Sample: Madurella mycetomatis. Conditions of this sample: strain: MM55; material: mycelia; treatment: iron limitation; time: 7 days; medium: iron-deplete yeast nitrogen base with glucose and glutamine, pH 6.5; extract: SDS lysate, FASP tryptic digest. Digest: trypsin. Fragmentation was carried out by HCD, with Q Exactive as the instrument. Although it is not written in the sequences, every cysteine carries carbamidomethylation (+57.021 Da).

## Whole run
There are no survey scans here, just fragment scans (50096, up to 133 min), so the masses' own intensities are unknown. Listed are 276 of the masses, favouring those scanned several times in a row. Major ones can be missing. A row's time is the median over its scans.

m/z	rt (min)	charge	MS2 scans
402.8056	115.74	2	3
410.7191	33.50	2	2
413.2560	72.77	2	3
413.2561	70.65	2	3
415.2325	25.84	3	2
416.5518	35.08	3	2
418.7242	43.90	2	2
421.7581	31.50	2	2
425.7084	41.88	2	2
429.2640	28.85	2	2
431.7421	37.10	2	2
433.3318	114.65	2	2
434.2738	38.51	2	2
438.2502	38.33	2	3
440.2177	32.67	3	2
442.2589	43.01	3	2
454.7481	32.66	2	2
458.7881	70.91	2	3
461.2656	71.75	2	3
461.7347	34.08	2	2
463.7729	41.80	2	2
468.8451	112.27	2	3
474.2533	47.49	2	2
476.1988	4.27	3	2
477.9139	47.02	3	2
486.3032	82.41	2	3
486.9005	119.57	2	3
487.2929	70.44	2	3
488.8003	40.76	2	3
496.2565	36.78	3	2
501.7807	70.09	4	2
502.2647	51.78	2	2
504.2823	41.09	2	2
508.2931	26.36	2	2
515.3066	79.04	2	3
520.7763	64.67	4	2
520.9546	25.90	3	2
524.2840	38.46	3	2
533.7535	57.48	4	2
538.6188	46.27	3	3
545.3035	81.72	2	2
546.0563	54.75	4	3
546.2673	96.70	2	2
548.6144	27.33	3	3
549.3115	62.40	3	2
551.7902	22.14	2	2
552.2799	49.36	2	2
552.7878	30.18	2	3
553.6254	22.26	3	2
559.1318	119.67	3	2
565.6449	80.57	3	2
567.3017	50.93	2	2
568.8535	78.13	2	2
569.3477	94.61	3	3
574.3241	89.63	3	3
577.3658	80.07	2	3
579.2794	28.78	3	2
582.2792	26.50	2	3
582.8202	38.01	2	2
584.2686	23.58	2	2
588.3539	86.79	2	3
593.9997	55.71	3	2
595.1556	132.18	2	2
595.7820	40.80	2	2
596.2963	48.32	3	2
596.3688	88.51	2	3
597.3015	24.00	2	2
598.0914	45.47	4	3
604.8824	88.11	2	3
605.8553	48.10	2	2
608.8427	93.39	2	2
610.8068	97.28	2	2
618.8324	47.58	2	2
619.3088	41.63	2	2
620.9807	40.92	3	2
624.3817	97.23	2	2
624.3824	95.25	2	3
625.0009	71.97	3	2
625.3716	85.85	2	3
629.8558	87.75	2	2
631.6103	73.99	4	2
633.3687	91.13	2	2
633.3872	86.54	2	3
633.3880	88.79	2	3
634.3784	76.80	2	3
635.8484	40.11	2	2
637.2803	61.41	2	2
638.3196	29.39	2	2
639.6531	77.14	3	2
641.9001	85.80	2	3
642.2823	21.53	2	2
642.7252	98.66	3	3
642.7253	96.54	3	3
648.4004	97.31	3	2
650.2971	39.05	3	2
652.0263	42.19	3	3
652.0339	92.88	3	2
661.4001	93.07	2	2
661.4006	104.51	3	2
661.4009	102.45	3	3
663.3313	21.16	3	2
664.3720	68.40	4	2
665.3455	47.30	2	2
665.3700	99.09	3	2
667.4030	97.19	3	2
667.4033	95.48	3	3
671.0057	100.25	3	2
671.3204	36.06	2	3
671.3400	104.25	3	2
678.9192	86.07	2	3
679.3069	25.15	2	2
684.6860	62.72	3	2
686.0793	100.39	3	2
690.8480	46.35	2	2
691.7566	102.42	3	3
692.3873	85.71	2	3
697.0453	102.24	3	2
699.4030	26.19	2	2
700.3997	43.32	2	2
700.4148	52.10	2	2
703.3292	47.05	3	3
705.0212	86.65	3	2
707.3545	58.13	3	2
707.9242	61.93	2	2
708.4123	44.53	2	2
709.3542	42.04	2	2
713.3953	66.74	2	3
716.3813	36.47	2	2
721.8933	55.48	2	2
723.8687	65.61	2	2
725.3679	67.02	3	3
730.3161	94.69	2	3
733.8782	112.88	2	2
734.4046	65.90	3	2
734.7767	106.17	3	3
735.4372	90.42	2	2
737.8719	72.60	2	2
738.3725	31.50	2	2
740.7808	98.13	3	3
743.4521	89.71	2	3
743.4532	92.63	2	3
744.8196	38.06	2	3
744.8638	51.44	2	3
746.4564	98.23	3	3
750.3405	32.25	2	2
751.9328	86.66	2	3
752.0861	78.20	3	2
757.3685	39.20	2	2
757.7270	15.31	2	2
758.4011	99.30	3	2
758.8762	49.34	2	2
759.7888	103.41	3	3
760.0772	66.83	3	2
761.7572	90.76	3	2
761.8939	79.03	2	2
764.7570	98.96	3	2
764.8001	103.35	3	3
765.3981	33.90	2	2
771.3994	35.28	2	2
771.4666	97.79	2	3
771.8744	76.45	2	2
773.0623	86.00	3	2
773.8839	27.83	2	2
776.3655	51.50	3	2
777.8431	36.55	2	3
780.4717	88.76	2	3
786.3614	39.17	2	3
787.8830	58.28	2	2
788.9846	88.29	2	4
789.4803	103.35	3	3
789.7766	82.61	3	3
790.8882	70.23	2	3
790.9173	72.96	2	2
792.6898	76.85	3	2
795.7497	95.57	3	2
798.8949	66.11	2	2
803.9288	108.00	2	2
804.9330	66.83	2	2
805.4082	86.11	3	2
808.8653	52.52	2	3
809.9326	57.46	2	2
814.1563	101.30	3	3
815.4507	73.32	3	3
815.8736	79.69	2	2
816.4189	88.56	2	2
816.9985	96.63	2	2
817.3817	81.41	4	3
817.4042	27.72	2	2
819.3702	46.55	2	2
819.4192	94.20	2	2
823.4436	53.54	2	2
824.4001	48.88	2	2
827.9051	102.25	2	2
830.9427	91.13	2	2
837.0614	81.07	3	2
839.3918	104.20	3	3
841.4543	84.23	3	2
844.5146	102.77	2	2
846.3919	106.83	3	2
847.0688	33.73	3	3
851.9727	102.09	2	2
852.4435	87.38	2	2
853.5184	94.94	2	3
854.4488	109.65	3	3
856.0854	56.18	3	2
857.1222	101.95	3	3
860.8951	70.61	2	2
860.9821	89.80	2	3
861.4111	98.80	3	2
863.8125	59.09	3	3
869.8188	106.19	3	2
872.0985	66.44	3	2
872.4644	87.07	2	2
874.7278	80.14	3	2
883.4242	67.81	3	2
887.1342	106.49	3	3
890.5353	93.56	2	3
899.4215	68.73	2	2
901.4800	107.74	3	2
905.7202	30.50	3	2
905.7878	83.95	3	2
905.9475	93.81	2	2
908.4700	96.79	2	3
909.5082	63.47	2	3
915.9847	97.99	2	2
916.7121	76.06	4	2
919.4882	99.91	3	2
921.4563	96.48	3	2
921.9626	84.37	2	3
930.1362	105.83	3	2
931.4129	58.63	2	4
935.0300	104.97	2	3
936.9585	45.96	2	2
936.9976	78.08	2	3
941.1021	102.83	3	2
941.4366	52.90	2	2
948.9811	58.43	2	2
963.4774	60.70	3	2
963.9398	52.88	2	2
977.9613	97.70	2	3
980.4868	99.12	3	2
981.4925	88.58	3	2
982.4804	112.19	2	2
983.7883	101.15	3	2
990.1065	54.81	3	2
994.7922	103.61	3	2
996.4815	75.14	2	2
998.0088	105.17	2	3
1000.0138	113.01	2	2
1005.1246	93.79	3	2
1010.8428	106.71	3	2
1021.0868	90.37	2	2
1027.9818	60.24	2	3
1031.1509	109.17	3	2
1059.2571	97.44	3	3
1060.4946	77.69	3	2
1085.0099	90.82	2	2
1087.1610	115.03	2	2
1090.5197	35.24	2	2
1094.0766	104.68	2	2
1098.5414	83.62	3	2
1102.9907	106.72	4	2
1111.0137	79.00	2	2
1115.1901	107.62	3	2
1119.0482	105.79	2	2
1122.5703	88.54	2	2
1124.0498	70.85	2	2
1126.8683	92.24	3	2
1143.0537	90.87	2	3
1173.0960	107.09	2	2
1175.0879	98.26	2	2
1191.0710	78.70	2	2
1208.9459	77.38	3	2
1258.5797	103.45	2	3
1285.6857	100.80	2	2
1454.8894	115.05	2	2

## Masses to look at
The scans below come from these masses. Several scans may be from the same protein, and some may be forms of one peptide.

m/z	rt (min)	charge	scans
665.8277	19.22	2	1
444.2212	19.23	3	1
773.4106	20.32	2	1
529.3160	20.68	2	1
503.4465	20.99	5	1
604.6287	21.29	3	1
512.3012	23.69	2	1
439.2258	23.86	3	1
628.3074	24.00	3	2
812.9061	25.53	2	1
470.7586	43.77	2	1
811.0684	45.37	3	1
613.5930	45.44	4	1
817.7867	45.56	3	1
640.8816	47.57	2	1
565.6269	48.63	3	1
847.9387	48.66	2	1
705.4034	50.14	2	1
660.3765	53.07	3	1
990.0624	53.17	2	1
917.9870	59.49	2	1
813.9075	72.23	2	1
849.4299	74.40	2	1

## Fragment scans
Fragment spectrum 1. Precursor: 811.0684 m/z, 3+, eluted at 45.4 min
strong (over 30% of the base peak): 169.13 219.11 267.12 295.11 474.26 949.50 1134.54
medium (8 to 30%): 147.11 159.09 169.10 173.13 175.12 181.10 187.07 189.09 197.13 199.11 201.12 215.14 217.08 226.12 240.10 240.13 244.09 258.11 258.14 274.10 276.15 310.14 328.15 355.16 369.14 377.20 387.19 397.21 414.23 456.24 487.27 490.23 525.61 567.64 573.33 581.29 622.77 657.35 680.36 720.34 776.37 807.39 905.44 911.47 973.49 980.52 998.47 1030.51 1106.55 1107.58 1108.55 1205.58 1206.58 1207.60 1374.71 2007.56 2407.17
Explained peaks: y1 = 147.11, immonium W = 159.09, y2-18 = 258.14, a2 = 267.12, y2 = 276.15, b2 = 295.11, internal-PTE-18 = 310.14, internal-PTE = 328.15, y3 = 377.20, internal-EAPV = 397.21, internal-WAR = 414.23, y4-18 = 456.24, y4 = 474.26, y5 = 573.33, b6 = 807.39, y9 = 1030.51, a9 = 1106.55, b9 = 1134.54, b10 = 1205.58, b10 isotope = 1206.58
Match: YMVWARPTEAPVAEQEVPTEK, 99%
Source protein: Siderophore iron transporter mirB (MMYC01_206483, A0A175W461)

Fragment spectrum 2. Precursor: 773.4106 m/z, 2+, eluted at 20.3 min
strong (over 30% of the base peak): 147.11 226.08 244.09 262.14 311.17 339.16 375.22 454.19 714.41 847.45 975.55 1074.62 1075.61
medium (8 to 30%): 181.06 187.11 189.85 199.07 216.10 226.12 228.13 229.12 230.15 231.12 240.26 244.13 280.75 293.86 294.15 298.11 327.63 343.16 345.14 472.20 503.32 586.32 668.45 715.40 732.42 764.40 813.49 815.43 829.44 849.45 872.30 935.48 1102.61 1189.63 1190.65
Explained peaks: y1 = 147.11, a2 = 216.10, b2-18 = 226.08, internal-NI = 228.13, internal-ID = 229.12, internal-TK = 230.15, b2 = 244.09, y2-18 = 244.13, y2 = 262.14, b3-18 = 339.16, internal-NID = 343.16, internal-DQT = 345.14, y3 = 375.22, b4-18 = 454.19, b4 = 472.20, y4 = 503.32, y10-18^2 = 586.32, y6-18 = 714.41, y6-17 = 715.40, y6 = 732.42, parent-18^2 = 764.40, y7-18 = 829.44, y7 = 847.45, y8 = 975.55, y9 = 1074.62
Match: ENIDVKDQTKLDK, 99%
Source protein: Enolase (MMYC01_204193, A0A175W3F4)

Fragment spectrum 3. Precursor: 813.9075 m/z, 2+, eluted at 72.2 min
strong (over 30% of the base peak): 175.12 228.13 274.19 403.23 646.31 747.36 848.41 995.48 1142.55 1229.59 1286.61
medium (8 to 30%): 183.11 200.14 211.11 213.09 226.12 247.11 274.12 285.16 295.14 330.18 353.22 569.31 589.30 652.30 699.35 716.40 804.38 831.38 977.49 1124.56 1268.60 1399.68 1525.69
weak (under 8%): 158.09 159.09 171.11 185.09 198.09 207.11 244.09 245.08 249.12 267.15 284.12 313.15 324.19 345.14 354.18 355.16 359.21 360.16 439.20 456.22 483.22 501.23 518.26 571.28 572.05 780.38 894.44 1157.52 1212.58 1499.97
Explained peaks: y1-17 = 158.09, internal-LG = 171.11, y1 = 175.12, a2 = 200.14, b2-17 = 211.11, b2 = 228.13, internal-GAD = 244.09, internal-DE = 245.08, internal-FT = 249.12, y2 = 274.19, internal-NLG = 285.16, b3-17 = 324.19, internal-TGAD = 345.14, y3 = 403.23, internal-GSFF = 439.20, y4-17 = 501.23, y4 = 518.26, y5-18 = 571.28, y5 = 589.30, y6 = 646.31, y7 = 747.36, y8-17 = 831.38, y8 = 848.41, y9 = 995.48, y10 = 1142.55, y11 = 1229.59, y12-18 = 1268.60, y12 = 1286.61, y13 = 1399.68
Match: LNLGSFFTTGADEVR, 99%
Source protein: Obg-like ATPase 1 (MMYC01_206335, A0A175W112)

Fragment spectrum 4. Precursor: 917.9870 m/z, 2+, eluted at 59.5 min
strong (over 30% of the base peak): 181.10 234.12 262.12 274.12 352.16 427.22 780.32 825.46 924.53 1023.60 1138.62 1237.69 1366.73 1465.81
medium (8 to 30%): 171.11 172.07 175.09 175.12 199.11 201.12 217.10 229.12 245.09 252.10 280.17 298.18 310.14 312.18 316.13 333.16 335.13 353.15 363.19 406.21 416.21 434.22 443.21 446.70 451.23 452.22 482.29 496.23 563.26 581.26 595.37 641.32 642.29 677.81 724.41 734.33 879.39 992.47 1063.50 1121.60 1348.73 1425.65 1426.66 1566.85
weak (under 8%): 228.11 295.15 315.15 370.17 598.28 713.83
Explained peaks: internal-LG = 171.11, b2 = 172.07, y1 = 175.12, internal-PT-18 = 181.10, internal-PT = 199.11, internal-TV = 201.12, internal-VE = 229.12, b3-17 = 252.10, internal-PTV-18 = 280.17, y2-17 = 295.15, internal-PTV = 298.18, y2 = 312.18, b4-18 = 352.16, b4-17 = 353.15, b4 = 370.17, internal-PTVE = 427.22, internal-VEVD = 443.21, b5-18 = 451.23, b5-17 = 452.22, b6-17 = 581.26, y5 = 595.37, b6 = 598.28, internal-PTVEVD = 641.32, y6 = 724.41, y7 = 825.46, y8 = 924.53, y9 = 1023.60, y10-17 = 1121.60, y10 = 1138.62, y11 = 1237.69, y12-18 = 1348.73, y12 = 1366.73, y13 = 1465.81, y14 = 1566.85
Match: GNPTVEVDVVTELGLHR, 99%
Source protein: Enolase (MMYC01_204193, A0A175W3F4)

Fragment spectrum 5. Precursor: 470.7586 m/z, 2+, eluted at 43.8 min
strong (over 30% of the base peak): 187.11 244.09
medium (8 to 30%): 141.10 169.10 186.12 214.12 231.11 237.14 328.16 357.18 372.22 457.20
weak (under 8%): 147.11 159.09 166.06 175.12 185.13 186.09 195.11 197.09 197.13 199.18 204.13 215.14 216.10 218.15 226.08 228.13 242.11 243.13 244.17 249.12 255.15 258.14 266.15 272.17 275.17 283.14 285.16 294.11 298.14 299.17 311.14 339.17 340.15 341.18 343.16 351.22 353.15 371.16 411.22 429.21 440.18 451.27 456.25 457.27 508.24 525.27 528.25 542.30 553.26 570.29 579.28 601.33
Explained peaks: y2-18 = 169.10, internal-IA = 185.13, a2 = 186.12, y2 = 187.11, b2-17 = 197.09, b2 = 214.12, internal-EI-28 = 215.14, internal-NE-28 = 216.10, internal-NE-18 = 226.08, internal-EI = 243.13, internal-NE = 244.09, y3 = 258.14, b3-17 = 311.14, b3 = 328.16, internal-NEI-18 = 339.17, internal-VNE = 343.16, internal-NEI = 357.18, a4 = 429.21, b4-17 = 440.18, internal-VNEI = 456.25, b4 = 457.20, a5 = 542.30, b5-17 = 553.26, b5 = 570.29
Match: NVNEIIAPA, 99%
Source protein: Enolase (MMYC01_204193, A0A175W3F4)

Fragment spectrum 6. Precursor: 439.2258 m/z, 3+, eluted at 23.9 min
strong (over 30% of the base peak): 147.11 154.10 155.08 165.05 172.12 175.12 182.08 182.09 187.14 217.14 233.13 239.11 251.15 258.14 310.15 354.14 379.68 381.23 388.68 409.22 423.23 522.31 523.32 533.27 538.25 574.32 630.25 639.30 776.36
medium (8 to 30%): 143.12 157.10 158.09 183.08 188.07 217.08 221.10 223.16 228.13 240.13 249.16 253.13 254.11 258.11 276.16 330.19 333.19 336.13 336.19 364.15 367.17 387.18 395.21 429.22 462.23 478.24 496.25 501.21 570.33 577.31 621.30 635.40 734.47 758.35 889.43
Explained peaks: y1 = 147.11, b2-18 = 182.09, b2-17 = 183.08, internal-AGV = 228.13, b3-18 = 253.13, b3-17 = 254.11, y2-18 = 258.14, y2 = 276.16, b4-18 = 310.15, b7-18^2 = 330.19, internal-HTD-18 = 336.13, internal-HTD = 354.14, internal-TDF = 364.15, y6-18^2 = 379.68, y6^2 = 388.68, b5-18 = 409.22, y3 = 423.23, internal-HTDF = 501.21, y4 = 538.25, y5 = 639.30, y6-18 = 758.35, y6 = 776.36
Match: QAAGVIHTDFEK, 99%
Source protein: Obg-like ATPase 1 (MMYC01_206335, A0A175W112)

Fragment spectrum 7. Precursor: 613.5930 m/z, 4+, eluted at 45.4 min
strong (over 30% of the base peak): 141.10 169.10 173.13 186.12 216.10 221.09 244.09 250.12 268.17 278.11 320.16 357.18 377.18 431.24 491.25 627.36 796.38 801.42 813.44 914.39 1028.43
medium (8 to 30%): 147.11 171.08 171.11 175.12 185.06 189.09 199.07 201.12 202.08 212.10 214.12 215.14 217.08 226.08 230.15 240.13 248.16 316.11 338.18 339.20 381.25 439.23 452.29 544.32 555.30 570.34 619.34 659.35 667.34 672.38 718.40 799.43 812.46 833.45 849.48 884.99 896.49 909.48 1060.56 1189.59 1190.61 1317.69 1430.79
Explained peaks: y1 = 147.11, a2 = 186.12, b2 = 214.12, y2-18 = 230.15, internal-APA = 240.13, y2 = 248.16, internal-PAV = 268.17, internal-APAV = 339.20, internal-NEI = 357.18, internal-PAVI = 381.25, y4 = 491.25, y5 = 619.34, y11^2 = 659.35, y6 = 718.40, y15^2 = 849.48, y16^2 = 884.99, y9 = 1060.56, y11 = 1317.69, y12 = 1430.79
Match: NVNEIIAPAVIKENIDVKDQTK, 99%
Source protein: Enolase (MMYC01_204193, A0A175W3F4)

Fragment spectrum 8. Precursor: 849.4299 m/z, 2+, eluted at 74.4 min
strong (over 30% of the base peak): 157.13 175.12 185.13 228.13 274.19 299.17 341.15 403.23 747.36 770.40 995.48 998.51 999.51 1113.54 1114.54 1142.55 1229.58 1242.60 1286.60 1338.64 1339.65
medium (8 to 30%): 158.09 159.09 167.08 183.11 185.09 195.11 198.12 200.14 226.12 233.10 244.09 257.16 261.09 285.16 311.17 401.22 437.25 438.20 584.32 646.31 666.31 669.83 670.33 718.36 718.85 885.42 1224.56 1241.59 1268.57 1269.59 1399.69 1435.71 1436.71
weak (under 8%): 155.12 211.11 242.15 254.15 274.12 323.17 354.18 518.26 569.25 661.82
Against scan 3, this peptide measures about 71.04 Da heavier. The peaks in common include scan 3's y4, y6, y7, y9, y10, y11, y12 and y13. Moved by the same mass: scan 3's b2 to 299.17 (b3 here).
Explained peaks: a2 = 157.13, y1-17 = 158.09, y1 = 175.12, b2 = 185.13, internal-LN-28 = 200.14, internal-LN = 228.13, internal-GAD = 244.09, y2-17 = 257.16, y2 = 274.19, internal-NLG = 285.16, b3 = 299.17, y3 = 403.23, y4 = 518.26, y6 = 646.31, y7 = 747.36, y9 = 995.48, y10 = 1142.55, y11 = 1229.58, y12 = 1286.60, y13 = 1399.69
Match: ALNLGSFFTTGADEVR, 99%
Source protein: Obg-like ATPase 1 (MMYC01_206335, A0A175W112)
Probably co-isolated: EMPPQDIDWFYVR, charge 2, m/z 848.40; its peaks: b2 = 261.09, y3 = 437.25, y4 = 584.32, y5 = 770.40, y6 = 885.42, y7 = 998.51, y8 = 1113.54, y9 = 1241.59, y10 = 1338.64, y11 = 1435.71

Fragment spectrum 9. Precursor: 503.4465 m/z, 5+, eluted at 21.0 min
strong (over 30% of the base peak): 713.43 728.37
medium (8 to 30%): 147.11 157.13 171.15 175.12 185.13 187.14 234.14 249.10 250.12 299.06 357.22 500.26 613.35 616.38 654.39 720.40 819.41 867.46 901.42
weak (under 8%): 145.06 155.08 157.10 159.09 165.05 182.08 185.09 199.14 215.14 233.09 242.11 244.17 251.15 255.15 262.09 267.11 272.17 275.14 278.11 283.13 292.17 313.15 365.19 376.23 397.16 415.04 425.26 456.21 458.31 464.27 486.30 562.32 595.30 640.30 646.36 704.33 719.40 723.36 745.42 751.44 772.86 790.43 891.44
Explained peaks: y1 = 147.11, a2 = 157.13, b2 = 185.13, y2 = 234.14, y12^2 = 704.33, y13^2 = 772.86
Match: AIVPSGASTGQHEACELRDGDKSK, 60%
Source protein: Enolase (MMYC01_204193, A0A175W3F4), if the peptide is right

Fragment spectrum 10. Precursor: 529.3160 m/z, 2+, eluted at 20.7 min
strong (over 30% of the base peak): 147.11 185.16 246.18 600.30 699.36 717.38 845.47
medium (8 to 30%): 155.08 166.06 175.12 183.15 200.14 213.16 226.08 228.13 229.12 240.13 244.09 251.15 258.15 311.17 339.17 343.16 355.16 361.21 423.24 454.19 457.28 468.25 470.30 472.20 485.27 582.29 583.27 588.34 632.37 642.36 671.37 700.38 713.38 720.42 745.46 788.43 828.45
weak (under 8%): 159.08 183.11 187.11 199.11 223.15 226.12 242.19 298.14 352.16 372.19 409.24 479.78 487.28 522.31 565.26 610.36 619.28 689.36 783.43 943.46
Explained peaks: y1 = 147.11, a2 = 185.16, internal-NI-28 = 200.14, b2 = 213.16, internal-EN-18 = 226.08, internal-NI = 228.13, internal-ID = 229.12, internal-KE-18 = 240.13, internal-IK = 242.19, internal-EN = 244.09, y2 = 246.18, internal-KE = 258.15, internal-NID = 343.16, y3 = 361.21, internal-KEN = 372.19, y7^2 = 423.24, b4 = 470.30, internal-ENID = 472.20, y8^2 = 479.78, internal-IKEN = 485.27, y5 = 588.34, y6-18 = 699.36, y6 = 717.38, y7-17 = 828.45, y7 = 845.47
Match: VIKENIDVK, 99%
Source protein: Enolase (MMYC01_204193, A0A175W3F4)

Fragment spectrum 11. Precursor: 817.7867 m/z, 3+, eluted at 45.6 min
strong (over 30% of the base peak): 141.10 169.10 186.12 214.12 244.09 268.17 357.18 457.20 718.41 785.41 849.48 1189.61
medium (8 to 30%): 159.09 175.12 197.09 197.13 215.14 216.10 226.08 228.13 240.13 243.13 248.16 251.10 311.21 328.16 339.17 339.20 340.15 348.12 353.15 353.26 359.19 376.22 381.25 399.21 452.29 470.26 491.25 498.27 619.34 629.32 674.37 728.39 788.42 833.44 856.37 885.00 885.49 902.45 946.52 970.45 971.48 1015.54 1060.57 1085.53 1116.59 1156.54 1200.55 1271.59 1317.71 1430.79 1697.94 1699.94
The same neutral mass as scan 7, at another charge and at about the same time. Shared peaks include that scan's y4, y5, y6, y9, y11, y12, y15^2 and y16^2.
Explained peaks: a2 = 186.12, b2-17 = 197.09, b2 = 214.12, internal-APA = 240.13, y2 = 248.16, internal-PAV = 268.17, b3 = 328.16, internal-NEI-18 = 339.17, internal-APAV = 339.20, internal-NEI = 357.18, y3-17 = 359.19, y3 = 376.22, internal-PAVI = 381.25, b4 = 457.20, internal-NEII = 470.26, y4 = 491.25, y5 = 619.34, y6 = 718.41, y7 = 833.44, y15^2 = 849.48, y16^2 = 885.00, y16^2 isotope = 885.49, y8 = 946.52, y9 = 1060.57, y10 = 1189.61, y11 = 1317.71, y12 = 1430.79, y15 = 1697.94
Match: NVNEIIAPAVIKENIDVKDQTK, 99%
Source protein: Enolase (MMYC01_204193, A0A175W3F4)

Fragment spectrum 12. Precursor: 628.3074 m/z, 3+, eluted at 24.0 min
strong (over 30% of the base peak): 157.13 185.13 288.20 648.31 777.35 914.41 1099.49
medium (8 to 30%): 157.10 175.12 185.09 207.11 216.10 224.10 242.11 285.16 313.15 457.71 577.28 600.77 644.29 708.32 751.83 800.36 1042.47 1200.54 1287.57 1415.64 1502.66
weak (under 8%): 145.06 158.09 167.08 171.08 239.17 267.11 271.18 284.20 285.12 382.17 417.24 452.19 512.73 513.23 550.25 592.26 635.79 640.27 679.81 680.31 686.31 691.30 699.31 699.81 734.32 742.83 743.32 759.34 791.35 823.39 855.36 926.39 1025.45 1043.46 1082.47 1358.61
Explained peaks: internal-SG = 145.06, internal-PS-28 = 157.10, a2 = 157.13, y1-17 = 158.09, internal-PS-18 = 167.08, y1 = 175.12, internal-PS = 185.09, b2 = 185.13, internal-SGA = 216.10, internal-PSG-18 = 224.10, internal-PSG = 242.11, internal-HE = 267.11, y2-17 = 271.18, b3 = 284.20, y2 = 288.20, internal-PSGA = 313.15, y3 = 417.24, internal-GQHE = 452.19, y7^2 = 457.71, y8-18^2 = 512.73, y8-17^2 = 513.23, y9^2 = 550.25, y4 = 577.28, y10-17^2 = 592.26, y10^2 = 600.77, y11^2 = 644.29, y5 = 648.31, y12^2 = 679.81, y13-18^2 = 699.31, y13-17^2 = 699.81, y13^2 = 708.32, y14-18^2 = 742.83, y14-17^2 = 743.32, y14^2 = 751.83, y6-18 = 759.34, y6 = 777.35, y15-18^2 = 791.35, y15^2 = 800.36, y7 = 914.41, y8-17 = 1025.45, y8 = 1042.47, y9-17 = 1082.47, y9 = 1099.49, y10 = 1200.54, y11 = 1287.57, y12 = 1358.61, y13 = 1415.64, y14 = 1502.66
Match: AIVPSGASTGQHEACELR, 99%
Source protein: Enolase (MMYC01_204193, A0A175W3F4)

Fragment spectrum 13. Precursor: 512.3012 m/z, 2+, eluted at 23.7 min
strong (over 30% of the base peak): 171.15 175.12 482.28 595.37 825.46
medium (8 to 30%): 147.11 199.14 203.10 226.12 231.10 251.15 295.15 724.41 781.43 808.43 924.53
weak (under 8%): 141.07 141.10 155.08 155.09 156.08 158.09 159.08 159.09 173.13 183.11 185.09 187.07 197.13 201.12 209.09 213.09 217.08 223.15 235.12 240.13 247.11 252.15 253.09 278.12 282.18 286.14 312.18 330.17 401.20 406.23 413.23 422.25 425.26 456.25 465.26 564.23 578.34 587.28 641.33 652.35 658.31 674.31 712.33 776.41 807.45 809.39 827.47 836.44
Compared with scan 4, the neutral mass is about 811.37 Da lighter. The peaks in common include scan 4's y1, y2, y5, y6, y7 and y8.
Explained peaks: y1-17 = 158.09, a2 = 171.15, internal-VT-28 = 173.13, y1 = 175.12, internal-VT-18 = 183.11, b2 = 199.14, internal-VT = 201.12, internal-TE-28 = 203.10, internal-TE-18 = 213.09, internal-LH-28 = 223.15, internal-TE = 231.10, internal-LH = 251.15, b3-18 = 282.18, y2-17 = 295.15, y2 = 312.18, internal-VTE = 330.17, internal-TELG = 401.20, y3 = 425.26, y4-17 = 465.26, y4 = 482.28, y5-17 = 578.34, y5 = 595.37, y6 = 724.41, y7-18 = 807.45, y7-17 = 808.43, y7 = 825.46, y8 = 924.53
Match: VVTELGLHR, 99%
Source protein: Enolase (MMYC01_204193, A0A175W3F4)

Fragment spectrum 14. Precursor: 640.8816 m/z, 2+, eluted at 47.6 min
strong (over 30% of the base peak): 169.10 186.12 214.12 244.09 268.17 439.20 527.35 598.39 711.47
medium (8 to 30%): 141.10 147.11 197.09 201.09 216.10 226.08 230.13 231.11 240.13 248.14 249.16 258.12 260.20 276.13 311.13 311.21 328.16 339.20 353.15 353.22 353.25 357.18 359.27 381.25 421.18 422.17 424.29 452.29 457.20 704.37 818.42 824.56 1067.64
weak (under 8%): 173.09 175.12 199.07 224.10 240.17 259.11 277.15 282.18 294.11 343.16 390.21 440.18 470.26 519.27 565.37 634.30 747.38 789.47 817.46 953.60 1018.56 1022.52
Against scan 5, the neutral mass is about 340.25 Da heavier. Recurring here: scan 5's b2, b3 and b4. Moved by the same mass: scan 5's y2 to 527.35 (y5 here), y3 to 598.39 (y6 here).
Explained peaks: y1 = 147.11, a2 = 186.12, b2-17 = 197.09, b2 = 214.12, internal-APA = 240.13, y2 = 260.20, internal-PAV = 268.17, internal-IAP = 282.18, b3-17 = 311.13, b3 = 328.16, internal-APAV = 339.20, internal-VNE = 343.16, internal-IAPA = 353.22, internal-NEI = 357.18, y3 = 359.27, internal-PAVI = 381.25, b4-18 = 439.20, b4-17 = 440.18, b4 = 457.20, internal-NEII = 470.26, y5 = 527.35, y6 = 598.39, y7 = 711.47, y8 = 824.56, y9 = 953.60, y10 = 1067.64
Match: NVNEIIAPAVIK, 99%
Source protein: Enolase (MMYC01_204193, A0A175W3F4)

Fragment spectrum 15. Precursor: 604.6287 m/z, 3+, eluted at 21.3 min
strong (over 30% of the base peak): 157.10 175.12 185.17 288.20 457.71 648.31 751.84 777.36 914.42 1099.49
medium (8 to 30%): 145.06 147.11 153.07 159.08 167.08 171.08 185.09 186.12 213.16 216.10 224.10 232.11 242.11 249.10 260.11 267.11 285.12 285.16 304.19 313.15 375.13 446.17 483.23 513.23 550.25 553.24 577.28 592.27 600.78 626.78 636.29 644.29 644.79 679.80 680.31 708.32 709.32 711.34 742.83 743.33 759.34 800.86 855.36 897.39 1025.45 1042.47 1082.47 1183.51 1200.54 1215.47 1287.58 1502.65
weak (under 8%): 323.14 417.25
Against scan 12, this peptide measures about 71.04 Da lighter. Recurring here: scan 12's y9^2, y10, y10^2, y11, y11^2, y12^2, y13^2 and y14^2. Shifted by that mass: scan 12's b3 to 213.16 (b2 here).
Explained peaks: internal-SG = 145.06, internal-PS-28 = 157.10, internal-AS = 159.08, internal-PS-18 = 167.08, y1 = 175.12, internal-PS = 185.09, a2 = 185.17, b2 = 213.16, internal-SGA = 216.10, internal-PSG-18 = 224.10, internal-PSG = 242.11, internal-HE-18 = 249.10, internal-HE = 267.11, y2 = 288.20, internal-PSGA = 313.15, internal-GQH = 323.14, y3 = 417.25, y7^2 = 457.71, y8-17^2 = 513.23, y9^2 = 550.25, y4 = 577.28, y10-17^2 = 592.27, y10^2 = 600.78, y11^2 = 644.29, y11^2 isotope = 644.79, y5 = 648.31, y12^2 = 679.80, y12^2 isotope = 680.31, y13^2 = 708.32, y14-18^2 = 742.83, y14-17^2 = 743.33, y14^2 = 751.84, y6-18 = 759.34, y6 = 777.36, y7-17 = 897.39, y7 = 914.42, y8-17 = 1025.45, y8 = 1042.47, y9-17 = 1082.47, y9 = 1099.49, y10-17 = 1183.51, y10 = 1200.54, y11 = 1287.58
Match: IVPSGASTGQHEACELR, 99%
Source protein: Enolase (MMYC01_204193, A0A175W3F4)

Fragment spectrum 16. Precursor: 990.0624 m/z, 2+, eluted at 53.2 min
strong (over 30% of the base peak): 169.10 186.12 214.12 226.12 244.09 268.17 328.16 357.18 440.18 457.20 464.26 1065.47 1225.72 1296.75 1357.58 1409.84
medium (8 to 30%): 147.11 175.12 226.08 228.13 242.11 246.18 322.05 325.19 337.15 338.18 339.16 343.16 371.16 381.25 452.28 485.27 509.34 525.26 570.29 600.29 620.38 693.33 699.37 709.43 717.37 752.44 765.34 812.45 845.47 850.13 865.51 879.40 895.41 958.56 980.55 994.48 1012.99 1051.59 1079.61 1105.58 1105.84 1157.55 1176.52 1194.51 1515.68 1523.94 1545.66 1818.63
Against scan 11, the neutral mass is about 472.23 Da lighter. Shared peaks include that scan's b2, b3 and b4. Moved by the same mass: that scan's y5 to 147.11 (y1 here), y6 to 246.18 (y2 here), y10 to 717.37 (y6 here), y11 to 845.47 (y7 here), y12 to 958.56 (y8 here).
Explained peaks: y1 = 147.11, a2 = 186.12, b2 = 214.12, y2 = 246.18, internal-PAV = 268.17, b3 = 328.16, internal-NEI-18 = 339.16, internal-VNE = 343.16, internal-NEI = 357.18, internal-PAVI = 381.25, b4-17 = 440.18, b4 = 457.20, internal-IKEN = 485.27, internal-PAVIK = 509.34, b5 = 570.29, y6-18 = 699.37, y6 = 717.37, y7 = 845.47, y8 = 958.56, y11 = 1225.72, y12 = 1296.75, y13 = 1409.84
Match: NVNEIIAPAVIKENIDVK, 99%
Source protein: Enolase (MMYC01_204193, A0A175W3F4)

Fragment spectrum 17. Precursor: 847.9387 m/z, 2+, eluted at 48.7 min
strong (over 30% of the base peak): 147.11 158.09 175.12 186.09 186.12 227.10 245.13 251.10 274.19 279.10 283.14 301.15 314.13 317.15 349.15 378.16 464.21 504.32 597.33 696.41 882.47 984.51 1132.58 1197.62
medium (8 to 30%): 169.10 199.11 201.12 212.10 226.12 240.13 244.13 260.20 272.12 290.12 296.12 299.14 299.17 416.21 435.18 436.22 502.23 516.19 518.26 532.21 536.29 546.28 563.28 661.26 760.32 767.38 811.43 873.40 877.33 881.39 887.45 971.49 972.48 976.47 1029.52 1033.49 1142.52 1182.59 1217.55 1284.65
Explained peaks: y1 = 147.11, b2-17 = 169.10, b2 = 186.12, y2 = 260.20, b3-18 = 283.14, b3 = 301.15, internal-DYV = 378.16, a4 = 436.22, b4 = 464.21, y4 = 504.32, b5 = 563.28, y8-17 = 887.45, y10 = 1132.58
Match: GKDYVVEDGDIMLIK, 99%
Source protein: Obg-like ATPase 1 (MMYC01_206335, A0A175W112)

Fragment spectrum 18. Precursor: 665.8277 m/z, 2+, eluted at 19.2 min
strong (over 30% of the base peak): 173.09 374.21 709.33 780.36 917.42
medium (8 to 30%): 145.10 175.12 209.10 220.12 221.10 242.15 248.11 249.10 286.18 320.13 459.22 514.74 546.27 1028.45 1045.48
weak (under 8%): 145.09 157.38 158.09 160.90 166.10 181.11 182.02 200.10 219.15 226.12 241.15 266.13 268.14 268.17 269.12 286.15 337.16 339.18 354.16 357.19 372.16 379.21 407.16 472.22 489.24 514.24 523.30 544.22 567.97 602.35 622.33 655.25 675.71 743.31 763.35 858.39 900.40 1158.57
Explained peaks: a2 = 145.10, y1-17 = 158.09, b2 = 173.09, y1 = 175.12, internal-HA-28 = 181.11, internal-AQ = 200.10, internal-HA = 209.10, internal-IQ = 242.15, internal-QH = 266.13, b3-18 = 268.17, y2-17 = 286.15, b3 = 286.18, internal-QHA = 337.16, y3-17 = 357.19, internal-HAY = 372.16, y3 = 374.21, internal-IQH = 379.21, internal-AYGD = 407.16, y8^2 = 459.22, y4-17 = 472.22, y4 = 489.24, y9-18^2 = 514.24, b10^2 = 514.74, y5 = 546.27, b6 = 622.33, y6 = 709.33, y7-17 = 763.35, y7 = 780.36, y8-17 = 900.40, y8 = 917.42, y9-17 = 1028.45, y9 = 1045.48, y10 = 1158.57
Match: TAIQHAYGDAQR, 99%
Source protein: Siderophore iron transporter mirB (MMYC01_206483, A0A175W461)

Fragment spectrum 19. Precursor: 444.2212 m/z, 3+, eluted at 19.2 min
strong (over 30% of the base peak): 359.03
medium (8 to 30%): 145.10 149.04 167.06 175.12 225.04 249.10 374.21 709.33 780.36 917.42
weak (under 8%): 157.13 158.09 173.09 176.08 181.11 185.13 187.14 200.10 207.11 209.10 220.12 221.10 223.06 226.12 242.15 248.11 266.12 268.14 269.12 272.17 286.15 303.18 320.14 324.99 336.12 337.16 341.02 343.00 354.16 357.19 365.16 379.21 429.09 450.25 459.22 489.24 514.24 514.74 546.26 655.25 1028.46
The same neutral mass as scan 18, at another charge and at about the same time. The peaks in common include scan 18's y1, y3, y4, y5, y6, y7, y8 and y8^2.
Explained peaks: a2 = 145.10, y1-17 = 158.09, b2 = 173.09, y1 = 175.12, y2-17 = 286.15, y2 = 303.18, internal-YGD = 336.12, internal-QHA = 337.16, y3-17 = 357.19, y3 = 374.21, internal-IQH = 379.21, internal-AIQH = 450.25, y8^2 = 459.22, y4 = 489.24, y9-18^2 = 514.24, y5 = 546.26, y6 = 709.33, y7 = 780.36, y8 = 917.42, y9-17 = 1028.46
Match: TAIQHAYGDAQR, 99%
Source protein: Siderophore iron transporter mirB (MMYC01_206483, A0A175W461)

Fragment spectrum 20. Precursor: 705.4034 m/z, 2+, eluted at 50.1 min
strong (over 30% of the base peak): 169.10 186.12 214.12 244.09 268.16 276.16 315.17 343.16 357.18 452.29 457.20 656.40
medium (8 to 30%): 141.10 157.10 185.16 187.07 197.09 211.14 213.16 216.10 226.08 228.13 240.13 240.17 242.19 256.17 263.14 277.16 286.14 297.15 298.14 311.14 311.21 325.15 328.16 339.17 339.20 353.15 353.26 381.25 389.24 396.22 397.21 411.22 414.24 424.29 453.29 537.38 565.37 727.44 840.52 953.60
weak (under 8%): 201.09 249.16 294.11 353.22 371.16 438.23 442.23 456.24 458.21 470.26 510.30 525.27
Relative to scan 14, the neutral mass is about 129.04 Da heavier. The peaks in common include that scan's b2, b3 and b4. Moved by the same mass: that scan's y1 to 276.16 (y2 here), y2 to 389.24 (y3 here), y5 to 656.40 (y6 here), y6 to 727.44 (y7 here), y7 to 840.52 (y8 here).
Explained peaks: a2 = 186.12, b2-17 = 197.09, b2 = 214.12, internal-APA = 240.13, internal-PAV = 268.16, y2 = 276.16, b3-17 = 311.14, internal-VNE-18 = 325.15, b3 = 328.16, internal-NEI-18 = 339.17, internal-APAV = 339.20, internal-VNE = 343.16, internal-IAPA = 353.22, internal-NEI = 357.18, internal-PAVI = 381.25, y3 = 389.24, internal-VNEI = 456.24, b4 = 457.20, internal-NEII = 470.26, y6 = 656.40, y7 = 727.44, y8 = 840.52, y9 = 953.60
Match: NVNEIIAPAVIKE, 99%
Source protein: Enolase (MMYC01_204193, A0A175W3F4)

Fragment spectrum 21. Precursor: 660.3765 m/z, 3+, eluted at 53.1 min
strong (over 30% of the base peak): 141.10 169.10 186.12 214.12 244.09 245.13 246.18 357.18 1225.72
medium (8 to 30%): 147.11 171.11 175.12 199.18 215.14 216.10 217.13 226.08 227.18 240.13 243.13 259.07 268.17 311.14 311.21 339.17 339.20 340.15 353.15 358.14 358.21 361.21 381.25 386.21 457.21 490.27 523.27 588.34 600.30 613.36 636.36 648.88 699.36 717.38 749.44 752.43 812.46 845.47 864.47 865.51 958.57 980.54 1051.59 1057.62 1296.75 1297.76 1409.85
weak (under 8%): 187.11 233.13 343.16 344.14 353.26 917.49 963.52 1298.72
The same neutral mass as scan 16, in a different charge state and at about the same time. Shared peaks include that scan's y1, y2, y6, y7, y8, y11, y12 and y13.
Explained peaks: y1 = 147.11, a2 = 186.12, b2 = 214.12, internal-APA = 240.13, y2 = 246.18, internal-PAV = 268.17, b3-17 = 311.14, internal-NEI-18 = 339.17, internal-APAV = 339.20, internal-VNE = 343.16, internal-NEI = 357.18, y3 = 361.21, internal-PAVI = 381.25, b4 = 457.21, y5 = 588.34, y11^2 = 613.36, y12^2 = 648.88, y6-18 = 699.36, y6 = 717.38, y7 = 845.47, y8 = 958.57, y9 = 1057.62, y11 = 1225.72, y12 = 1296.75, y12 isotope = 1297.76, y13 = 1409.85
Match: NVNEIIAPAVIKENIDVK, 99%
Source protein: Enolase (MMYC01_204193, A0A175W3F4)

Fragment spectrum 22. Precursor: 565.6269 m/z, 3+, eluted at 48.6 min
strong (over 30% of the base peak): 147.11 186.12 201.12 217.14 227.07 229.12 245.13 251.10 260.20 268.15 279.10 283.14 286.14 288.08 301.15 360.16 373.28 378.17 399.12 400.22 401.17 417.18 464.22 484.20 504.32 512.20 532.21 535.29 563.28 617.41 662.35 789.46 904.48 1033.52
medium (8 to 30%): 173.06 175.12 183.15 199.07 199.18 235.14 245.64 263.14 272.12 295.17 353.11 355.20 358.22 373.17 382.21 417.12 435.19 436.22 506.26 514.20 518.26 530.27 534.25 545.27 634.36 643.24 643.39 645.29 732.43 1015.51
The same neutral mass as scan 17, in a different charge state and at about the same time. Recurring here: scan 17's b2, b3, b4, b5, y1, y2 and y4.
Explained peaks: y1 = 147.11, b2 = 186.12, y2 = 260.20, b3-18 = 283.14, internal-GDI = 286.14, internal-DGD = 288.08, b3 = 301.15, internal-IML = 358.22, internal-DIM = 360.16, y3 = 373.28, internal-DYV = 378.17, internal-VEDG = 401.17, internal-EDGD = 417.12, internal-GDIM = 417.18, a4 = 436.22, b4 = 464.22, y4 = 504.32, internal-KDYV = 506.26, a5 = 535.29, b5-18 = 545.27, b5 = 563.28, y5 = 617.41, a6 = 634.36, b6 = 662.35, y6 = 732.43, y7 = 789.46, y8 = 904.48, y9-18 = 1015.51, y9 = 1033.52
Match: GKDYVVEDGDIMLIK, 99%
Source protein: Obg-like ATPase 1 (MMYC01_206335, A0A175W112)

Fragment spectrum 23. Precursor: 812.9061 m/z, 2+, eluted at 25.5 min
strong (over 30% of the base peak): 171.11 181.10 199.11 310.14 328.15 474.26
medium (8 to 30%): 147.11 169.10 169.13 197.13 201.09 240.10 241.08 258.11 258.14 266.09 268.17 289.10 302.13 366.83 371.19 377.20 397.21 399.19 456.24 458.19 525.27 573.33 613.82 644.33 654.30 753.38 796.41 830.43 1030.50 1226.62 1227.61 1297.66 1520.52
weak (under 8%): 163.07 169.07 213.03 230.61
Against scan 1, this peptide measures about 806.39 Da lighter. The peaks in common include scan 1's y1, y3, y4, y5 and y9. Moved by the same mass: scan 1's b9 to 328.15 (b3 here), b10 to 399.19 (b4 here).
Explained peaks: y1 = 147.11, internal-AP = 169.10, internal-PV-28 = 169.13, a2 = 171.11, b2-18 = 181.10, internal-PV = 197.13, b2 = 199.11, internal-EA = 201.09, internal-EQ-18 = 240.10, internal-EQ = 258.11, y2-18 = 258.14, internal-APV = 268.17, internal-TEA = 302.13, b3-18 = 310.14, b3 = 328.15, a4 = 371.19, y3 = 377.20, internal-EAPV = 397.21, b4 = 399.19, y4-18 = 456.24, internal-AEQE = 458.19, y4 = 474.26, internal-PVAEQ = 525.27, y5 = 573.33, y11^2 = 613.82, internal-PVAEQE = 654.30, y7 = 830.43, y9 = 1030.50, y11 = 1226.62, y12 = 1297.66
Match: PTEAPVAEQEVPTEK, 99%
Source protein: Siderophore iron transporter mirB (MMYC01_206483, A0A175W461)

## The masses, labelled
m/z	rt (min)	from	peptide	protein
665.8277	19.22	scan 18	TAIQHAYGDAQR	Siderophore iron transporter mirB (A0A175W461)
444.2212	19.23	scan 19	TAIQHAYGDAQR	Siderophore iron transporter mirB (A0A175W461)
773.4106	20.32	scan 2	ENIDVKDQTKLDK	Enolase (A0A175W3F4)
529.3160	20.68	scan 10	VIKENIDVK	Enolase (A0A175W3F4)
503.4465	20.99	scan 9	AIVPSGASTGQHEACELRDGDKSK (uncertain)	Enolase (A0A175W3F4), if the peptide is right
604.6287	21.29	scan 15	IVPSGASTGQHEACELR	Enolase (A0A175W3F4)
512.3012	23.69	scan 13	VVTELGLHR	Enolase (A0A175W3F4)
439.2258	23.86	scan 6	QAAGVIHTDFEK	Obg-like ATPase 1 (A0A175W112)
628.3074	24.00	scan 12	AIVPSGASTGQHEACELR	Enolase (A0A175W3F4)
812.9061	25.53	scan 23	PTEAPVAEQEVPTEK	Siderophore iron transporter mirB (A0A175W461)
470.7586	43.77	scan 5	NVNEIIAPA	Enolase (A0A175W3F4)
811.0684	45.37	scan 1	YMVWARPTEAPVAEQEVPTEK	Siderophore iron transporter mirB (A0A175W461)
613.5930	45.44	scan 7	NVNEIIAPAVIKENIDVKDQTK	Enolase (A0A175W3F4)
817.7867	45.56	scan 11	NVNEIIAPAVIKENIDVKDQTK	Enolase (A0A175W3F4)
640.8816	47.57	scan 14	NVNEIIAPAVIK	Enolase (A0A175W3F4)
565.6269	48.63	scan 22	GKDYVVEDGDIMLIK	Obg-like ATPase 1 (A0A175W112)
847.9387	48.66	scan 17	GKDYVVEDGDIMLIK	Obg-like ATPase 1 (A0A175W112)
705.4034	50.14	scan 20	NVNEIIAPAVIKE	Enolase (A0A175W3F4)
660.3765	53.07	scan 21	NVNEIIAPAVIKENIDVK	Enolase (A0A175W3F4)
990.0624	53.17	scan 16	NVNEIIAPAVIKENIDVK	Enolase (A0A175W3F4)
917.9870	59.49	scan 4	GNPTVEVDVVTELGLHR	Enolase (A0A175W3F4)
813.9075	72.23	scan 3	LNLGSFFTTGADEVR	Obg-like ATPase 1 (A0A175W112)
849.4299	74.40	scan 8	ALNLGSFFTTGADEVR	Obg-like ATPase 1 (A0A175W112)

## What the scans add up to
- Scans 1, 18, 19 and 23: 3 peptides of Siderophore iron transporter mirB (MMYC01_206483, A0A175W461). These scans cover residues 4-24 and 545-556 of its 592 residues.
- Scans 2, 4, 5, 7, 10, 11, 12, 13, 14, 15, 16, 20 and 21: 11 peptides of Enolase (MMYC01_204193, A0A175W3F4). These scans cover residues 16-50 and 68-92 of its 438 residues. Scan 9 may belong here too.
- Scans 3, 6, 8, 17 and 22: 4 peptides of Obg-like ATPase 1 (MMYC01_206335, A0A175W112). These scans cover residues 304-319, 331-342 and 374-388 of its 394 residues.